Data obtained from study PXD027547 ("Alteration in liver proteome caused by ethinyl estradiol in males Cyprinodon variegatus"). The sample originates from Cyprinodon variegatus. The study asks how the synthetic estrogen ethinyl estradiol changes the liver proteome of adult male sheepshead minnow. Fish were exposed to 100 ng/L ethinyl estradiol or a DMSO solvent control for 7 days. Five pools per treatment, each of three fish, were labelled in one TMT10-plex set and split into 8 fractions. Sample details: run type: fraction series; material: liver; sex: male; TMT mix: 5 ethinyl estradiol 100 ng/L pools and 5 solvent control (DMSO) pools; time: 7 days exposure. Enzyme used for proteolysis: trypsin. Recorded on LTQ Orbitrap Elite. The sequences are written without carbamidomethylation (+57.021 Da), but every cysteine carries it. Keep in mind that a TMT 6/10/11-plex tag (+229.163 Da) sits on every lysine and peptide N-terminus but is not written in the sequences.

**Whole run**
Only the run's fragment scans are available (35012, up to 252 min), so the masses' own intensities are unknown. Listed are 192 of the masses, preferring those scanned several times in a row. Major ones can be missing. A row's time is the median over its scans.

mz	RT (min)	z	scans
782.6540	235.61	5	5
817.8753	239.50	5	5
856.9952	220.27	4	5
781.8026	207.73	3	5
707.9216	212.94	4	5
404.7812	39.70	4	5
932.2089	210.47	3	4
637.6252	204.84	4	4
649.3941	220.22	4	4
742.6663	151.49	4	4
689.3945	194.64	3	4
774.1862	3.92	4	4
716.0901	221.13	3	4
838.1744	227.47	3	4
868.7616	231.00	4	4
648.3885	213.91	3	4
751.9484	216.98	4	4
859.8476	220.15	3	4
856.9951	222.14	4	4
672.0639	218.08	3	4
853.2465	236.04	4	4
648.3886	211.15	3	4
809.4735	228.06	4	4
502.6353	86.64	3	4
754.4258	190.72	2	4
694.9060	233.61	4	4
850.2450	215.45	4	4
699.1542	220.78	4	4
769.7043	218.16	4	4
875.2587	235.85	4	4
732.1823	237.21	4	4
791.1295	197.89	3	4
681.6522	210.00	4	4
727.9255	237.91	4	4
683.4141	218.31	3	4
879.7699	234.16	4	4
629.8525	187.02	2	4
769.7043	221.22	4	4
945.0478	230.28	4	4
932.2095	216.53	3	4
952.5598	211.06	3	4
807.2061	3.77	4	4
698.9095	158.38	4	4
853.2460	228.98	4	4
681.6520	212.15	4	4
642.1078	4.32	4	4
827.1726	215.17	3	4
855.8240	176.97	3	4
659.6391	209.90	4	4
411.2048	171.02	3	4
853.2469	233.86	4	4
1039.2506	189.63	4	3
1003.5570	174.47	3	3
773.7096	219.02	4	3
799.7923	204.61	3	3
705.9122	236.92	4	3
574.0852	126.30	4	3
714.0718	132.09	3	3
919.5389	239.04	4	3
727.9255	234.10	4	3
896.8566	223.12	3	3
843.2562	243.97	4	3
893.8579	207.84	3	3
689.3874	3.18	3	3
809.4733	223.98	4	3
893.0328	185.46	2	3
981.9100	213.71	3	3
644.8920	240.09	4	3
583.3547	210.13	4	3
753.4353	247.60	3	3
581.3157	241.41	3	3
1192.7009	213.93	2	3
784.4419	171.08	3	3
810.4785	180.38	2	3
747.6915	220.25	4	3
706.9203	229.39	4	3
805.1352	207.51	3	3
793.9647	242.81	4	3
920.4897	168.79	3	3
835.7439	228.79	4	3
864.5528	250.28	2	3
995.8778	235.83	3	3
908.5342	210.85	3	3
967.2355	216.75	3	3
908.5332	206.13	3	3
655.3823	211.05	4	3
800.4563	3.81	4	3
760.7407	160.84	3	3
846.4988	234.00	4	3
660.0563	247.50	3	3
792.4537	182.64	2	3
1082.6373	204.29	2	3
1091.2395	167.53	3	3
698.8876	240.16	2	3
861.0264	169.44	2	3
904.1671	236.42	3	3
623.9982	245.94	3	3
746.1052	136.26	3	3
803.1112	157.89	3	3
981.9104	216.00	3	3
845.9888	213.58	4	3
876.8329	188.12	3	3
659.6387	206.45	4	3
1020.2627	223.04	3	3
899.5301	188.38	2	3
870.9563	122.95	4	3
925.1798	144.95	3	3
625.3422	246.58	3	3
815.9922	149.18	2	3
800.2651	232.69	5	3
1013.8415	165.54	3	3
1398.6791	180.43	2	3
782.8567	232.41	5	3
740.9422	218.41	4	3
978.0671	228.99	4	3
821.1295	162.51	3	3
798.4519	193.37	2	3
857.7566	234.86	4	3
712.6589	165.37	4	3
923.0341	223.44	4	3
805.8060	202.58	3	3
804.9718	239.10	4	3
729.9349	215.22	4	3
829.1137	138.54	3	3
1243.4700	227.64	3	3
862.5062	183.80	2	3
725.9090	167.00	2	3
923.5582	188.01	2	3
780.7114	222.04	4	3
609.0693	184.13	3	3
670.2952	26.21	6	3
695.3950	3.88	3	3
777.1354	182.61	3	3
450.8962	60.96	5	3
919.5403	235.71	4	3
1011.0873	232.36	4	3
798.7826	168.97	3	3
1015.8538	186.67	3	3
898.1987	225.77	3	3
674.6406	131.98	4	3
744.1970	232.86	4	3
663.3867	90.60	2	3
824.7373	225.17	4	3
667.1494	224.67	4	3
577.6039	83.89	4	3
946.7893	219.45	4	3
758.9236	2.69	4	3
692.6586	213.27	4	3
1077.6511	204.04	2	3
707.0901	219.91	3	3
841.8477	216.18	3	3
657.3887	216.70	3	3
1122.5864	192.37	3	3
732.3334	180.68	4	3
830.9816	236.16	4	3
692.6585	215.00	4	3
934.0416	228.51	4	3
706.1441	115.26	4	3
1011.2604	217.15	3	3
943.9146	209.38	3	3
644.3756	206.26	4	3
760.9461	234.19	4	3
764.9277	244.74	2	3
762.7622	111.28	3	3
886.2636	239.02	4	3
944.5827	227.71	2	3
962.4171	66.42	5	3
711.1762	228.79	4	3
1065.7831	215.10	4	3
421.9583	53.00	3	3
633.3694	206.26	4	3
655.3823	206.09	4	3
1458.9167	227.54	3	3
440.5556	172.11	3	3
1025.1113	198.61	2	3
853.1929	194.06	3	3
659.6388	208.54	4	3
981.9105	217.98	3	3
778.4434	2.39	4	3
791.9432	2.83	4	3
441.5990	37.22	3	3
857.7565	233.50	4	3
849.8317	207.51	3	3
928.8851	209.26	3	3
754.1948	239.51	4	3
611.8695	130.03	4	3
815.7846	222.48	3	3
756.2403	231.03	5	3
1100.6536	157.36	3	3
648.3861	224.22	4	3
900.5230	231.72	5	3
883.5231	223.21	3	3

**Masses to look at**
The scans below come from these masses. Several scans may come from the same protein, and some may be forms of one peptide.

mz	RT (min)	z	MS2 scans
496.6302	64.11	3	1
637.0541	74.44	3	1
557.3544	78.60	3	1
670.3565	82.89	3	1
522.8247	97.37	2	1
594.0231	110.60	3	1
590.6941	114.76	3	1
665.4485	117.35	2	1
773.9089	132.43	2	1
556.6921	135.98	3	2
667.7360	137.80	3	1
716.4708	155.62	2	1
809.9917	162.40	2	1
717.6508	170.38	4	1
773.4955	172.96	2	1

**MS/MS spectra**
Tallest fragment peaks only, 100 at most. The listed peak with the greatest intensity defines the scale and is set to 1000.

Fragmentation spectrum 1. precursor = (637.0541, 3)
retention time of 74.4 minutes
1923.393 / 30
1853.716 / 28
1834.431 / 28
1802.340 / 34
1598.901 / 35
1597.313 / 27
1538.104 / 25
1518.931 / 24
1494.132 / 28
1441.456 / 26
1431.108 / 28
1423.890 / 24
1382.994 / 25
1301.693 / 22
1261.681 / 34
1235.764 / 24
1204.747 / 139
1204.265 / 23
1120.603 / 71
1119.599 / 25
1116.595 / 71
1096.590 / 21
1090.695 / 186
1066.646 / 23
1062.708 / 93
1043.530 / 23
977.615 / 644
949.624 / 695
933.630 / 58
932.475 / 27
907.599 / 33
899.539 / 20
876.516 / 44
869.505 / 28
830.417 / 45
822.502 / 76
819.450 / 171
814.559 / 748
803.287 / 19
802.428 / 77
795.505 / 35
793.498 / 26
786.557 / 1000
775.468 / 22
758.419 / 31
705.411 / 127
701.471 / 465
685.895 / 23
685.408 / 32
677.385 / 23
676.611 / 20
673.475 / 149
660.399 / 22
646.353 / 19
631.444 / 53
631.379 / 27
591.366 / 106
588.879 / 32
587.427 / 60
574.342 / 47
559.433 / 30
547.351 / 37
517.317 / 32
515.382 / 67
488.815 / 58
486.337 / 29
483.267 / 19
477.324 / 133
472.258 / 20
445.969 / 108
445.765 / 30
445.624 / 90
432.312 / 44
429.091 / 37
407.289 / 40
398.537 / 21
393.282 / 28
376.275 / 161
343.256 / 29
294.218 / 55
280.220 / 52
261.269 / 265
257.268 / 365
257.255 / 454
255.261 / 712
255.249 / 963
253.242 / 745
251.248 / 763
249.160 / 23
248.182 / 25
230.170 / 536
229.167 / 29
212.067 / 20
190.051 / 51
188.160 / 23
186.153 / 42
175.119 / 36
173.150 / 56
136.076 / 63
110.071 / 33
First choice: KNLYINNNTK (confidence 0.99)
Protein: Succinate--CoA ligase [ADP/GDP-forming] subunit alpha, mitochondrial (SUCLG1, A0A3Q2CYA6)
Annotated peaks: imm Y (136.076), whole tag (230.170), b1^2 (294.218), y1 (376.275), y2 (477.324), a1 (559.433), y3-17 (574.342), b1 (587.427), y3 (591.366), parent-17^3 (631.379), a2 (673.475), b2 (701.471), y4 (705.411), a3 (786.557), y5-17 (802.428), b3 (814.559), y5 (819.450), a4 (949.624), b4 (977.615), a5 (1062.708), b5 (1090.695), b6 (1204.747)
Likely interfering peptide: LSSPATLNSR, charge 2, m/z 637.87; its peaks: y1 (175.119), b3 (517.317), b5 (685.408), y7 (758.419), b7 (899.539), y9 (932.475)

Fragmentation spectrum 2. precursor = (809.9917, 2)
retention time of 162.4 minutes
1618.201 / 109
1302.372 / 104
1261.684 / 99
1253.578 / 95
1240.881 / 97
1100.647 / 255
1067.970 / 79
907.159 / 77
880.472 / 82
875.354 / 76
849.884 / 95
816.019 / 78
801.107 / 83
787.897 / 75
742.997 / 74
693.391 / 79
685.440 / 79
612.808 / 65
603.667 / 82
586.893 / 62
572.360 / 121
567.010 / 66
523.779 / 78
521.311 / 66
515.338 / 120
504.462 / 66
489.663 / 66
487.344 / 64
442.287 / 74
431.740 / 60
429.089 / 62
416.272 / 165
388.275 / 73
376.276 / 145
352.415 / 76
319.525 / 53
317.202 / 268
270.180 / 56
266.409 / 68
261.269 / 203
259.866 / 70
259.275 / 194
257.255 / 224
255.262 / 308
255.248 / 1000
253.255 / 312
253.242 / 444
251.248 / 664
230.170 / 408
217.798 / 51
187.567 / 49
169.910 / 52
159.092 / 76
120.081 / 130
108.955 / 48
First choice: SVVGIIQWMK (confidence 0.90)
Protein: Protein disulfide-isomerase (A0A3Q2FYL2)
Annotated peaks: imm W (159.092), whole tag (230.170), b1 (317.202), y1 (376.276), a2 (388.275), b2 (416.272), a3 (487.344), b3 (515.338), b4 (572.360), b5 (685.440), y3 (693.391)

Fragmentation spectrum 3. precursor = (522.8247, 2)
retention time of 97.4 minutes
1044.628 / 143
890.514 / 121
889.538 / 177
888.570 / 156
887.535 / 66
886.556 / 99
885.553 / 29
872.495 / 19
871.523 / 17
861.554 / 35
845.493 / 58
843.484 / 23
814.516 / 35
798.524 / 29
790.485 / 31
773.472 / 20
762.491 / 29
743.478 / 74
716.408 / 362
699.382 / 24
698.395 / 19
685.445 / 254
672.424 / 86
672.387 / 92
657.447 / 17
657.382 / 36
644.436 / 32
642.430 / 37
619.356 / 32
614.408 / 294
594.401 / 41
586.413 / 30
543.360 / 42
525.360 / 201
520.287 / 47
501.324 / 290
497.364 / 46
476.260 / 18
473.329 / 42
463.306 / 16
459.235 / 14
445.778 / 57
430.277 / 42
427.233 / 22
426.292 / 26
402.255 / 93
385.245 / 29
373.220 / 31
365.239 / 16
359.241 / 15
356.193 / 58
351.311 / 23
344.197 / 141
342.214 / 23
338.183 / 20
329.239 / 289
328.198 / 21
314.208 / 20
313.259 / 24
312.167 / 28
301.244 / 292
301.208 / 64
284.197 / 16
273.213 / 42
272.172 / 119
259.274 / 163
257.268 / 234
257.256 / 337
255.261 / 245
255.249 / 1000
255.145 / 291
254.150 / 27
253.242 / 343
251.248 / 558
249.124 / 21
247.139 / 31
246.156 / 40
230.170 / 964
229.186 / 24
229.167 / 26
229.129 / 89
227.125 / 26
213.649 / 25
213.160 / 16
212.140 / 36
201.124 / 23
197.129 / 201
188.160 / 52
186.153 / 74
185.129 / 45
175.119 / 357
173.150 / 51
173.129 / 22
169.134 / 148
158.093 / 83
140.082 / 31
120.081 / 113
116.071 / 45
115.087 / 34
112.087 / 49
First choice: VPVFTPR (confidence 0.99)
Protein: E1 ubiquitin-activating enzyme (A0A3Q2E156)
Annotated peaks: imm R-17 (112.087), imm F (120.081), y1-17 (158.093), y1 (175.119), whole tag (230.170), y2-17 (255.145), y2 (272.172), a1 (301.244), b1 (329.239), PVF internal (344.197), y3-17 (356.193), y3 (373.220), b2 (426.292), a3 (497.364), y4 (520.287), b3 (525.360), y5 (619.356), a4 (644.436), b4 (672.424), y6-18 (698.395), y6-17 (699.382), y6 (716.408), b5 (773.472)
Likely interfering peptide: ATVLALAR, charge 2, m/z 522.34; its peaks: y2 (246.156), y3 (359.241), b2 (402.255), y4 (430.277), b3 (501.324), y5 (543.360), b4 (614.408), y6 (642.430), b5 (685.445), y7 (743.478), b6 (798.524)

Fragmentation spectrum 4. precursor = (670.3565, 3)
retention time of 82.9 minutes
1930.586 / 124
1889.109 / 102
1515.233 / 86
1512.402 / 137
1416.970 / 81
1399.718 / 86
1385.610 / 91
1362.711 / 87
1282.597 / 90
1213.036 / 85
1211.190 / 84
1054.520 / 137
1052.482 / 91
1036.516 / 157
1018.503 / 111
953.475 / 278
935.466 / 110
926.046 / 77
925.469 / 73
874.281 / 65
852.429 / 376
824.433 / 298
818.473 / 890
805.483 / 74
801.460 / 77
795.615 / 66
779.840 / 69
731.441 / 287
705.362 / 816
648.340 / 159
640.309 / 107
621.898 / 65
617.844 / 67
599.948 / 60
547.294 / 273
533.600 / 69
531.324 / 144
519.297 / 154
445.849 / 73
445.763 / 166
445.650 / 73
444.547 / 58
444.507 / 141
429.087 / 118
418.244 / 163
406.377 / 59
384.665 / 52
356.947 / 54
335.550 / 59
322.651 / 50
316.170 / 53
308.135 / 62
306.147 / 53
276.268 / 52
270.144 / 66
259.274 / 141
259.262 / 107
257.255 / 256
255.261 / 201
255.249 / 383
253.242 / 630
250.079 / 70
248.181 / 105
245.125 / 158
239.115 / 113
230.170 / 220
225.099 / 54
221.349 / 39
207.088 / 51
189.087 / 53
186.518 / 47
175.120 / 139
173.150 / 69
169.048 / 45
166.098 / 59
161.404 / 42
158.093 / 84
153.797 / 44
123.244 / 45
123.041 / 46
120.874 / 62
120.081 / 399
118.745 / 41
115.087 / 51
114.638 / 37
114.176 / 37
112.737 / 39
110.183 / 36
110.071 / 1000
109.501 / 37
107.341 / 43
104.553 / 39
First choice: TSETGFTTHSTVLGVSR (confidence 0.99)
Protein: Microsomal triglyceride transfer protein (A0A3Q2CVG4)
Annotated peaks: imm H (110.071), imm F (120.081), y1-17 (158.093), y1 (175.120), ST internal (189.087), HS-18 internal (207.088), HS internal (225.099), whole tag (230.170), TH internal (239.115), y2-17 (245.125), TGF internal (306.147), a3 (519.297), y5 (531.324), b3 (547.294), b4 (648.340), b5 (705.362), y7 (731.441), y8 (818.473), a6 (824.433), b6 (852.429), b7-18 (935.466), b7 (953.475), b8-18 (1036.516), b8 (1054.520)

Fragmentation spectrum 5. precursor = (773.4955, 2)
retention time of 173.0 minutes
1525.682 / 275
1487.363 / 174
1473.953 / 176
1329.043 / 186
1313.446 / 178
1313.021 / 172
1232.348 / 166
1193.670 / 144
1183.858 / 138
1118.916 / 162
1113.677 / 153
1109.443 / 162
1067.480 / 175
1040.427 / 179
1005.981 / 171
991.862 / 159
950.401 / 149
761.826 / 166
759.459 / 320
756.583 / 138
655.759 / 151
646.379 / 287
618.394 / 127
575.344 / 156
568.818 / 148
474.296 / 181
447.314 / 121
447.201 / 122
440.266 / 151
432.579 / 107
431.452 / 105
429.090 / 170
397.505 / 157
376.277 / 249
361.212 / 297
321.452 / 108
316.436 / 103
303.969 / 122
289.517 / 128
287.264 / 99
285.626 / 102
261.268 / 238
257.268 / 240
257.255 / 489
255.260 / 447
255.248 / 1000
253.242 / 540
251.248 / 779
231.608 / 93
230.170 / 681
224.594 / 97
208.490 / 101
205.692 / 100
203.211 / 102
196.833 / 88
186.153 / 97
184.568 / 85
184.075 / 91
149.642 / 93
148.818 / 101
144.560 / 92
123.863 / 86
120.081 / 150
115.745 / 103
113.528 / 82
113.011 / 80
First choice: MLTALLNIAK (confidence 0.90)
Protein: Microsomal triglyceride transfer protein (A0A3Q2CVG4)
Annotated peaks: whole tag (230.170), b1 (361.212), y1 (376.277), y2 (447.314), b2 (474.296), b3 (575.344), b4 (646.379), b5 (759.459)

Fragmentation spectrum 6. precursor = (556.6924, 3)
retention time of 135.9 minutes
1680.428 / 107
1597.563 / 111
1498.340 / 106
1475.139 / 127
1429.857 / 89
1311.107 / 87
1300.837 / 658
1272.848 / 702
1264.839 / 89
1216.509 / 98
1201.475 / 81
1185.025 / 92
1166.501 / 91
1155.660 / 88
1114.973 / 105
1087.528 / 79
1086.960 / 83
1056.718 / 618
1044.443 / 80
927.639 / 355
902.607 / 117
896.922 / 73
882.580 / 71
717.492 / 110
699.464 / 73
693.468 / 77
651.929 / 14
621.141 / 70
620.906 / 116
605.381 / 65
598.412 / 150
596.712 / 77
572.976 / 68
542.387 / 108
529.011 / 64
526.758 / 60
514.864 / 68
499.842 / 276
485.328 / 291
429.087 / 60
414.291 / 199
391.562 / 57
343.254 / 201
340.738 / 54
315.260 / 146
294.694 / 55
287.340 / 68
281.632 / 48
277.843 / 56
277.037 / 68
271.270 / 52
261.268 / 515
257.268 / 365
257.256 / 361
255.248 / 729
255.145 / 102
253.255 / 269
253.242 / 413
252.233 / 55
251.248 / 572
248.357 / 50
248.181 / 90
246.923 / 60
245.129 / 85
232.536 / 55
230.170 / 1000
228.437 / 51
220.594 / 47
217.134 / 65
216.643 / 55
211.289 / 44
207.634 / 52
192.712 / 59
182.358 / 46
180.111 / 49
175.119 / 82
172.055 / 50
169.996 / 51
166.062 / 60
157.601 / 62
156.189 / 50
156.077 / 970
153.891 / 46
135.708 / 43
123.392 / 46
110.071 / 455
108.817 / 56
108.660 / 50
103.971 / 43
First choice: LAALTKPFLVH (confidence 0.99)
Protein: Microsomal triglyceride transfer protein (A0A3Q2CVG4)
Annotated peaks: imm H (110.071), y1 (156.077), whole tag (230.170), y2 (255.145), a1 (315.260), b1 (343.254), b2 (414.291), b3 (485.328), b4 (598.412), b5 (699.464), b6 (1056.718), a8 (1272.848), b8 (1300.837)

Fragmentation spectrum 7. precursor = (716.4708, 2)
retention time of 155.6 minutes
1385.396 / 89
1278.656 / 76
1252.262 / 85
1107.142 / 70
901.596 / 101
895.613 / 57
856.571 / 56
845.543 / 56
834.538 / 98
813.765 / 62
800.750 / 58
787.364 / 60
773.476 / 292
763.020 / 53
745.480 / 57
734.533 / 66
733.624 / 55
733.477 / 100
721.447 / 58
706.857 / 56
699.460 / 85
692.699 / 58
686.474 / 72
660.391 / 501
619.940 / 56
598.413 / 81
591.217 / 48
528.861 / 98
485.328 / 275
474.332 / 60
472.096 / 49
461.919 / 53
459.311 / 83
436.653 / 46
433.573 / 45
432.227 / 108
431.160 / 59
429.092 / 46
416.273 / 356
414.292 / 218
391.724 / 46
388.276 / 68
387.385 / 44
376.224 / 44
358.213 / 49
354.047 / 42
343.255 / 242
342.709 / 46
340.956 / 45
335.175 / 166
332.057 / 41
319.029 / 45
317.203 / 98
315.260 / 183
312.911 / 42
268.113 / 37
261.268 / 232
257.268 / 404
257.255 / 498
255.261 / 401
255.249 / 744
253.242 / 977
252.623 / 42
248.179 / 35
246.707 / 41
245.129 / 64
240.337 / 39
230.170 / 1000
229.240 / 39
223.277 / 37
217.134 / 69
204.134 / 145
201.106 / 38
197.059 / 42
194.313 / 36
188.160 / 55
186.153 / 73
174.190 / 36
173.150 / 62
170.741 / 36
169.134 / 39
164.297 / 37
Relative to scan 6, this peptide measures about 236.13 Da lighter. The peaks in common include scan 6's b1, b2, b3, b4 and b5.
First choice: LAALTKPFL (confidence 0.75); or anything else (confidence 0.25)
Protein: Microsomal triglyceride transfer protein (A0A3Q2CVG4), if the peptide is right
Annotated peaks: whole tag (230.170), a1 (315.260), b1 (343.255), y3-18 (358.213), y3 (376.224), b2 (414.292), b3 (485.328), b6^2 (528.861), b4 (598.413), b5 (699.460), y4 (733.477), y5 (834.538)

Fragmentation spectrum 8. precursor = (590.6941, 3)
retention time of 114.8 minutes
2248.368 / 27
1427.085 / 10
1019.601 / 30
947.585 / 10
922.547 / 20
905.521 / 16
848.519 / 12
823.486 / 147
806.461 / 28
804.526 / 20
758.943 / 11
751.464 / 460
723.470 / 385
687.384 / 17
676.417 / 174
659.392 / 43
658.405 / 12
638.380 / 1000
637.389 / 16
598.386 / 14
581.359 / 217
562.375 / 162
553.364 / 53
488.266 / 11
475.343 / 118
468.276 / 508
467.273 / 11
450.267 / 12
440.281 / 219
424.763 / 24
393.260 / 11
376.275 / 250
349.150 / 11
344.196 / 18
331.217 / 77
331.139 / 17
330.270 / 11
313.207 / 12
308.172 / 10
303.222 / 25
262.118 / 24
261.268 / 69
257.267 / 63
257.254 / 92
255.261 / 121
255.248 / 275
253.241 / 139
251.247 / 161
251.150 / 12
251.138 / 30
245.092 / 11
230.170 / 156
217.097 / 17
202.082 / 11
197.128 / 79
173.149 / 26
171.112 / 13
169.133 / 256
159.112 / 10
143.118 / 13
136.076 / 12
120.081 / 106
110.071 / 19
First choice: THLGLPVFNSVK (confidence 0.99)
Protein: Succinate--CoA ligase [ADP/GDP-forming] subunit alpha, mitochondrial (SUCLG1, A0A3Q2CYA6)
Annotated peaks: imm H (110.071), imm F (120.081), LG-28 internal (143.118), PV-28 internal (169.133), LG internal (171.112), PV internal (197.128), NS internal (202.082), whole tag (230.170), HL internal (251.150), FN internal (262.118), a1 (303.222), HLG internal (308.172), FNS-18 internal (331.139), b1 (331.217), PVF internal (344.196), FNS internal (349.150), y1 (376.275), b6^2 (424.763), a2 (440.281), b2-18 (450.267), b2 (468.276), y2 (475.343), a3 (553.364), y3 (562.375), b3 (581.359), b4 (638.380), y4-18 (658.405), y4-17 (659.392), y4 (676.417), a5 (723.470), b5 (751.464), y5-17 (806.461), y5 (823.486), b6 (848.519), y6-17 (905.521), y6 (922.547), b7 (947.585), y7 (1019.601)

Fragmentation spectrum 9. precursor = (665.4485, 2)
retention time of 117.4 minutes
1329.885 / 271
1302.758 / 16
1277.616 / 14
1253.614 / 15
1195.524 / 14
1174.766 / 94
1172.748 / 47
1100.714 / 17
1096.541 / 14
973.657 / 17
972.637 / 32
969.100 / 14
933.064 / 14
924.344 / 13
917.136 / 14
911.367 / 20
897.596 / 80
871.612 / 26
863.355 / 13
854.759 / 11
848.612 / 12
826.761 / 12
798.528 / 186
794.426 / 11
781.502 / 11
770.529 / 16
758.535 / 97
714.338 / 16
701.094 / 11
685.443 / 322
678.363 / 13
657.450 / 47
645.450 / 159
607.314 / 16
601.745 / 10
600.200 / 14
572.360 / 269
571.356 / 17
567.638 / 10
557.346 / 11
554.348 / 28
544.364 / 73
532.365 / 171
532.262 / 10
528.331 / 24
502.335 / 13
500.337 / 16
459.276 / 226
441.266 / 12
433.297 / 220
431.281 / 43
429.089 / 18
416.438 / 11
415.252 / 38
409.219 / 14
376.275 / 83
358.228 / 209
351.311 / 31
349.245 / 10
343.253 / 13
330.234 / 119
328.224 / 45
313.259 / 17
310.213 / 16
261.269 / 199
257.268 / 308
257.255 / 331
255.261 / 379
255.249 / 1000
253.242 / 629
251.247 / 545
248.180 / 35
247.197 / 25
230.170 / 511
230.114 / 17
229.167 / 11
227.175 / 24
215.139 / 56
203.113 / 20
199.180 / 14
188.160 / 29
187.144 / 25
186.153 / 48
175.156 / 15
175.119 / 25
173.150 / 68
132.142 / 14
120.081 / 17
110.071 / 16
First choice: QTLLLVGK (confidence 0.99)
Protein: Microsomal triglyceride transfer protein (A0A3Q2CVG4)
Annotated peaks: whole tag (230.170), TLL-18 internal (310.213), TLL internal (328.224), a1 (330.234), b1 (358.228), y1 (376.275), a2 (431.281), y2 (433.297), b2-18 (441.266), b2 (459.276), y3 (532.365), a3 (544.364), b3-18 (554.348), b3 (572.360), y4 (645.450), a4 (657.450), b4 (685.443), y5 (758.535), a5 (770.529), b5-17 (781.502), b5 (798.528), y6 (871.612), b6 (897.596), parent (1329.885)

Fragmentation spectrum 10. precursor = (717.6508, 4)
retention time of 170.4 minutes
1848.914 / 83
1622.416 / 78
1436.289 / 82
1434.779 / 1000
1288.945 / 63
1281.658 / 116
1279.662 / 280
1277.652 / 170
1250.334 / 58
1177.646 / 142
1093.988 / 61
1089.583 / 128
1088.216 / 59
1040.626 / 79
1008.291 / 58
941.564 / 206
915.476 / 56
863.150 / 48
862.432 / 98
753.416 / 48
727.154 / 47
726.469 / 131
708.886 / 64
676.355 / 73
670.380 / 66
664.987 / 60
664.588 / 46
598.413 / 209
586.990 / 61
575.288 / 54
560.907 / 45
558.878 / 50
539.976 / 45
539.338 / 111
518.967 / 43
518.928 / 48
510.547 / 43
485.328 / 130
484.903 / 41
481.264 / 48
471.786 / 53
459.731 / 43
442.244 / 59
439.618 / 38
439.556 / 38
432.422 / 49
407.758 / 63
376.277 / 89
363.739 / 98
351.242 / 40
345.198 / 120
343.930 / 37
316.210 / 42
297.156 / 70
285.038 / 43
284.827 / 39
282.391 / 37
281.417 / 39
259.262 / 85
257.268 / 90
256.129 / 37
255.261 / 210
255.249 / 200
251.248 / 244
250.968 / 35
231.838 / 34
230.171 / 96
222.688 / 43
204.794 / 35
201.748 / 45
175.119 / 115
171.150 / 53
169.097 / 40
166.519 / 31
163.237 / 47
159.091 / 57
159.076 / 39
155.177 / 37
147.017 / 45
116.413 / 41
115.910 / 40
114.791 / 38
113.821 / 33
First choice: IAALQSAGVVVSMSPAQLGSTMYK (confidence 0.90)
Protein: Succinate--CoA ligase [ADP/GDP-forming] subunit alpha, mitochondrial (SUCLG1, A0A3Q2CYA6)
Annotated peaks: whole tag (230.171), y1 (376.277), b3 (485.328), y2 (539.338), b4 (598.413), y3 (670.380), b5 (726.469), y4-18 (753.416), y6 (915.476), b8 (941.564), b9 (1040.626)

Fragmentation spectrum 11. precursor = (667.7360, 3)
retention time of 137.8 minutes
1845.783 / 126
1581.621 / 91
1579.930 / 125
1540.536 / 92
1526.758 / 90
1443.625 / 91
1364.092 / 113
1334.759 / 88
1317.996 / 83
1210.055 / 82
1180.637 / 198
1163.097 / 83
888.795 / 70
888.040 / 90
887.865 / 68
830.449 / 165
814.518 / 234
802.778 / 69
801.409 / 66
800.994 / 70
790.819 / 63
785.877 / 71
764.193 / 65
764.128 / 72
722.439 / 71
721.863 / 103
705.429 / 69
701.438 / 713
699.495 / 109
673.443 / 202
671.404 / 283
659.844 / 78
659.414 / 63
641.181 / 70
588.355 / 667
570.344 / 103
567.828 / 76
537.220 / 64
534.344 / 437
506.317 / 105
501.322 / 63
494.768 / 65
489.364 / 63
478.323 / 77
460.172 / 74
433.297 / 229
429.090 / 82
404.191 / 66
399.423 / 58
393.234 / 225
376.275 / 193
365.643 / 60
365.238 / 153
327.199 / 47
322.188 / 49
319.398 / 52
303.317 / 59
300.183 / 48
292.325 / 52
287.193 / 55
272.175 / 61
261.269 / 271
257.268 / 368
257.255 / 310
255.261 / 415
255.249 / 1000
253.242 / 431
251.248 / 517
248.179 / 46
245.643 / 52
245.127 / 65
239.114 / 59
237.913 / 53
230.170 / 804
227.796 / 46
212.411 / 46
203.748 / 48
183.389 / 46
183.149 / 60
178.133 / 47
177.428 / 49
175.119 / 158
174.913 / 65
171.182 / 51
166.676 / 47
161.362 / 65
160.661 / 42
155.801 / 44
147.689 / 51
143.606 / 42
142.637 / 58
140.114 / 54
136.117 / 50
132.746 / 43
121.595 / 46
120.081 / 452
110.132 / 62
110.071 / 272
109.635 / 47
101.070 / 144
First choice: GITSLLQFQIHTGK (confidence 0.99)
Protein: Microsomal triglyceride transfer protein (A0A3Q2CVG4)
Annotated peaks: imm Q (101.070), imm H (110.071), imm F (120.081), whole tag (230.170), b1 (287.193), y4-18^2 (327.199), y1 (376.275), QFQ internal (404.191), y2 (433.297), b3 (501.322), y3 (534.344), b4-18 (570.344), b4 (588.355), y4 (671.404), a5 (673.443), b5 (701.438), b6 (814.518)

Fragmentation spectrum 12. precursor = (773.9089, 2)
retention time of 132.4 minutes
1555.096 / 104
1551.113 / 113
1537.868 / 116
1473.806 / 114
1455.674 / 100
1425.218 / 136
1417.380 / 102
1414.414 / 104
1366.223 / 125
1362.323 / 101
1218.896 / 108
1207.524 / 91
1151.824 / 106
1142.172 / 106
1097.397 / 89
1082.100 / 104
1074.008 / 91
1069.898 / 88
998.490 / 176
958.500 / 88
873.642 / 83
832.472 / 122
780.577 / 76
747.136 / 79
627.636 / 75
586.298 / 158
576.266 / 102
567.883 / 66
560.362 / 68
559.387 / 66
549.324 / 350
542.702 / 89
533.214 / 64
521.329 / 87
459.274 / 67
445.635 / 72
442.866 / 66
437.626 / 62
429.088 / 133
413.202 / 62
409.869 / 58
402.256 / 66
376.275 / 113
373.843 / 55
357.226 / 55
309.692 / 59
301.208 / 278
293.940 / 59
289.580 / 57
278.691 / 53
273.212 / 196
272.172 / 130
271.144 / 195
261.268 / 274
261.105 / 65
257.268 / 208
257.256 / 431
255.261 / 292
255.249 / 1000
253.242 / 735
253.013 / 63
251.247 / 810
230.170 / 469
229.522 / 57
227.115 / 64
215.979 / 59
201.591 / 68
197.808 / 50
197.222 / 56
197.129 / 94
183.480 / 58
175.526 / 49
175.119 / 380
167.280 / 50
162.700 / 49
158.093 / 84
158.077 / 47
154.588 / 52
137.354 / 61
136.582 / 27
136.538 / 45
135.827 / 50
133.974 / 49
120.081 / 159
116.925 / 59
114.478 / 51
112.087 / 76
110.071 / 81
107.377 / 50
First choice: ATFPVSEYFTR (confidence 0.99)
Protein: Microsomal triglyceride transfer protein (A0A3Q2CVG4)
Annotated peaks: imm R-17 (112.087), imm F (120.081), y1-17 (158.093), y1 (175.119), whole tag (230.170), a1 (273.212), b1 (301.208), b2 (402.256), a3 (521.329), b3 (549.324), y4 (586.298), b6 (832.472), y8 (998.490)

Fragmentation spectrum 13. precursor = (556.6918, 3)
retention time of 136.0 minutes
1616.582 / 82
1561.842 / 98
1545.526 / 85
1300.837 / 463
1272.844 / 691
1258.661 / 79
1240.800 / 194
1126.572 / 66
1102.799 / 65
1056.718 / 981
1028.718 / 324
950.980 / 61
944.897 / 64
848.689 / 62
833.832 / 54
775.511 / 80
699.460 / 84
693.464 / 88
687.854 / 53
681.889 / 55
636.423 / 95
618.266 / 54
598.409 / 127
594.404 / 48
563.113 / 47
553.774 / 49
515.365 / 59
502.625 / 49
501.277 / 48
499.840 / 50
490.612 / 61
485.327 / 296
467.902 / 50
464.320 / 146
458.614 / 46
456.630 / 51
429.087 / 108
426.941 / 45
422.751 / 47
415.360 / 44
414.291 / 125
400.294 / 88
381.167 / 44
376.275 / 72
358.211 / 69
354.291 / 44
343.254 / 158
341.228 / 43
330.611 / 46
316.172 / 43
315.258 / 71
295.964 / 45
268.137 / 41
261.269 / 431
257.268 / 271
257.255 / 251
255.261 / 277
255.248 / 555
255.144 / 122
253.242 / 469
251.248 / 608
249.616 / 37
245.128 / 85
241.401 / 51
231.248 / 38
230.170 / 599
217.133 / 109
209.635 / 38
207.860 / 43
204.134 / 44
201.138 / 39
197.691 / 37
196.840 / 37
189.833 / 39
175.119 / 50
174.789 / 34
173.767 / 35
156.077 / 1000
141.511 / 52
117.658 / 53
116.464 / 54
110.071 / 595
The same precursor as scan 6 and at about the same time. The peaks in common include that scan's b2, b3, b4, b5, b6, b8, y1 and y2.
First choice: LAALTKPFLVH (confidence 0.99)
Protein: Microsomal triglyceride transfer protein (A0A3Q2CVG4)
Annotated peaks: imm H (110.071), y1 (156.077), whole tag (230.170), y2 (255.144), a1 (315.258), b1 (343.254), PFL internal (358.211), b2 (414.291), b3 (485.327), b4 (598.409), b5 (699.460), a6 (1028.718), b6 (1056.718), a8 (1272.844), b8 (1300.837)

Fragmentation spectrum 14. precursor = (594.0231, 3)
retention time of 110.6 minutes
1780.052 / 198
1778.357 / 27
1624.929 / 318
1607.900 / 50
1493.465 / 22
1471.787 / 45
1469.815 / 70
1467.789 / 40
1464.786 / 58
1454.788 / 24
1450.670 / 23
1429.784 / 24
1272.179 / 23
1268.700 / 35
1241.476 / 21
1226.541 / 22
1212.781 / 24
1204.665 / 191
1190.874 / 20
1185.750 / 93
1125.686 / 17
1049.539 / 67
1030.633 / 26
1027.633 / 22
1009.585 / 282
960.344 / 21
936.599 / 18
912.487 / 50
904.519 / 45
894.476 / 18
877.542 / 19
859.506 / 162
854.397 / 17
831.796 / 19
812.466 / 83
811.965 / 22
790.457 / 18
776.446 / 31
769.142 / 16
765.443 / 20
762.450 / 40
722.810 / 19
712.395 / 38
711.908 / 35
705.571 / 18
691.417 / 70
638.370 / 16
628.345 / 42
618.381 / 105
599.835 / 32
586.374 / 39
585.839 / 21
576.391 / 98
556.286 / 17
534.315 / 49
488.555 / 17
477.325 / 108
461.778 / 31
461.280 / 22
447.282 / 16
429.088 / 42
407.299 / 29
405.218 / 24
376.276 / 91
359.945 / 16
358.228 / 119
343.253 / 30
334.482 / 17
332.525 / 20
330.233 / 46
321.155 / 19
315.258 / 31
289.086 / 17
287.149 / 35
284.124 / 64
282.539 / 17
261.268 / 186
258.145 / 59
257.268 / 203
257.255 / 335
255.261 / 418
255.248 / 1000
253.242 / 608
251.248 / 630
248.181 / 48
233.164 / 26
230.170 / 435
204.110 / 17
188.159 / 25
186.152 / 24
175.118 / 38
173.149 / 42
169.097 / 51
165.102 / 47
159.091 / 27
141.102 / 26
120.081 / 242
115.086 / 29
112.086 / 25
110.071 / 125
First choice: QFLFRPADVTK (confidence 0.99)
Protein: E1 ubiquitin-activating enzyme (A0A3Q2E156)
Annotated peaks: imm R-17 (112.086), imm F (120.081), whole tag (230.170), a1 (330.233), b1 (358.228), y1 (376.276), b5^2 (461.280), y2 (477.325), y3 (576.391), b3 (618.381), y4 (691.417), y10^2 (711.908), y5 (762.450), b4 (765.443), y6 (859.506), b5-17 (904.519), b8 (1204.665), parent (1780.052)

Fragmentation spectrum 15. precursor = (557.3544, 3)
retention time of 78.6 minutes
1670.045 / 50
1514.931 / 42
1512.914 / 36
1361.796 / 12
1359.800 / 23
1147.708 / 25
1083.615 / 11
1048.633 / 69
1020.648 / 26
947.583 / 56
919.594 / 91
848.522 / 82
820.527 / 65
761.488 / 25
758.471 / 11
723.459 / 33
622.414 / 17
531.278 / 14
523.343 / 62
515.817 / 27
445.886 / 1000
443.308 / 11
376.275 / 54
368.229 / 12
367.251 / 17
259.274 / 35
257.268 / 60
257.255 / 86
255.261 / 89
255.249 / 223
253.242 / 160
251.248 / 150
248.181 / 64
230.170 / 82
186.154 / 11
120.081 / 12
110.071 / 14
First choice: KSSSVTVFK (confidence 0.99)
Protein: Microsomal triglyceride transfer protein (A0A3Q2CVG4)
Annotated peaks: imm F (120.081), whole tag (230.170), y1 (376.275), b6-18^2 (515.817), y2 (523.343), y3 (622.414), y4 (723.459), b3 (761.488), a4 (820.527), b4 (848.522), a5 (919.594), b5 (947.583), a6 (1020.648), b6 (1048.633), y8 (1083.615), b7 (1147.708), parent (1670.045)

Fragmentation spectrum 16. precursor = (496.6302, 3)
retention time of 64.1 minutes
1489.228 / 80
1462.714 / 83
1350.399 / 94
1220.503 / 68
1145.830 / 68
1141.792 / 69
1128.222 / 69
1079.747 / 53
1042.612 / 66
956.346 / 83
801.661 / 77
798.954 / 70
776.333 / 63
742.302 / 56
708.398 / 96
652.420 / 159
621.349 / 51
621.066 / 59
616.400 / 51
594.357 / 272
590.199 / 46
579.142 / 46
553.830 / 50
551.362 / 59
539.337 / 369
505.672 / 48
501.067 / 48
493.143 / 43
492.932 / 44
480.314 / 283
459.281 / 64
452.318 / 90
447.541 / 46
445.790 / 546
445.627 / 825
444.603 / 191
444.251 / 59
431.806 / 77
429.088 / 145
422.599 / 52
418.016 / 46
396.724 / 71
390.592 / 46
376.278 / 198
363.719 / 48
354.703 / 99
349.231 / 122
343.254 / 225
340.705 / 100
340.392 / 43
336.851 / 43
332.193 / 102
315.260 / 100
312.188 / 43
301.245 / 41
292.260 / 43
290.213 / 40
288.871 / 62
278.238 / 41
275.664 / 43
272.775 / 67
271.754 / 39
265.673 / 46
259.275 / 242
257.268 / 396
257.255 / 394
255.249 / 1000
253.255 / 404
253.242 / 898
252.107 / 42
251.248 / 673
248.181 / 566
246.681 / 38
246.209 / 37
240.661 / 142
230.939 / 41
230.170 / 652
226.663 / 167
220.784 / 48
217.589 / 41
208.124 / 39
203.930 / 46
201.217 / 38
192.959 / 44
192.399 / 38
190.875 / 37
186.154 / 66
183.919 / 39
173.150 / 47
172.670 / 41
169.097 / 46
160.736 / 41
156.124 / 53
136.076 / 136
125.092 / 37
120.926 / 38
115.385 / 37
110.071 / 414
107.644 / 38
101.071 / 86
First choice: LHNNQLYK (confidence 0.99)
Protein: Microsomal triglyceride transfer protein (A0A3Q2CVG4)
Annotated peaks: imm Q (101.071), imm H (110.071), imm Y (136.076), whole tag (230.170), b2^2 (240.661), a1 (315.260), b1 (343.254), b4^2 (354.703), y1 (376.278), a2 (452.318), b2 (480.314), y2 (539.337), b3 (594.357), y3 (652.420), b4 (708.398)

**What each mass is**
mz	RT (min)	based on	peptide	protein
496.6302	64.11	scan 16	LHNNQLYK	Microsomal triglyceride transfer protein (A0A3Q2CVG4)
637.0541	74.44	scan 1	KNLYINNNTK	SUCLG1
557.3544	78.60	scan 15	KSSSVTVFK	Microsomal triglyceride transfer protein (A0A3Q2CVG4)
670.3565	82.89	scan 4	TSETGFTTHSTVLGVSR	Microsomal triglyceride transfer protein (A0A3Q2CVG4)
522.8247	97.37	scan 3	VPVFTPR	E1 ubiquitin-activating enzyme (A0A3Q2E156)
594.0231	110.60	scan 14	QFLFRPADVTK	E1 ubiquitin-activating enzyme (A0A3Q2E156)
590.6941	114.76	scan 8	THLGLPVFNSVK	SUCLG1
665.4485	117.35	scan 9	QTLLLVGK	Microsomal triglyceride transfer protein (A0A3Q2CVG4)
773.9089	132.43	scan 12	ATFPVSEYFTR	Microsomal triglyceride transfer protein (A0A3Q2CVG4)
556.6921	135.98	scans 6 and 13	LAALTKPFLVH	Microsomal triglyceride transfer protein (A0A3Q2CVG4)
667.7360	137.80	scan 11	GITSLLQFQIHTGK	Microsomal triglyceride transfer protein (A0A3Q2CVG4)
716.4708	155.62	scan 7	LAALTKPFL (uncertain)	Microsomal triglyceride transfer protein (A0A3Q2CVG4), if the peptide is right
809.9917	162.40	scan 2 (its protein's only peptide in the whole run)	SVVGIIQWMK	Protein disulfide-isomerase (A0A3Q2FYL2) (rests on one peptide)
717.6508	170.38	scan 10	IAALQSAGVVVSMSPAQLGSTMYK	SUCLG1
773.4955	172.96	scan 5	MLTALLNIAK	Microsomal triglyceride transfer protein (A0A3Q2CVG4)

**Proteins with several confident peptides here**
- Scans 1, 8 and 10: 3 peptides of Succinate--CoA ligase [ADP/GDP-forming] subunit alpha, mitochondrial (SUCLG1, A0A3Q2CYA6). These scans cover residues 26-35, 72-83 and 293-316 of its 324 residues.
- Scans 3 and 14: 2 peptides of E1 ubiquitin-activating enzyme (A0A3Q2E156). These scans cover residues 516-526 and 796-802 of its 1057 residues.
- Scans 4, 5, 6, 9, 11, 12, 13, 15 and 16: 8 peptides of Microsomal triglyceride transfer protein (A0A3Q2CVG4). These scans cover residues 31-38, 119-129, 154-167, 199-224, 257-264, 410-419 and 836-846 of its 889 residues. Scan 7 may belong here too.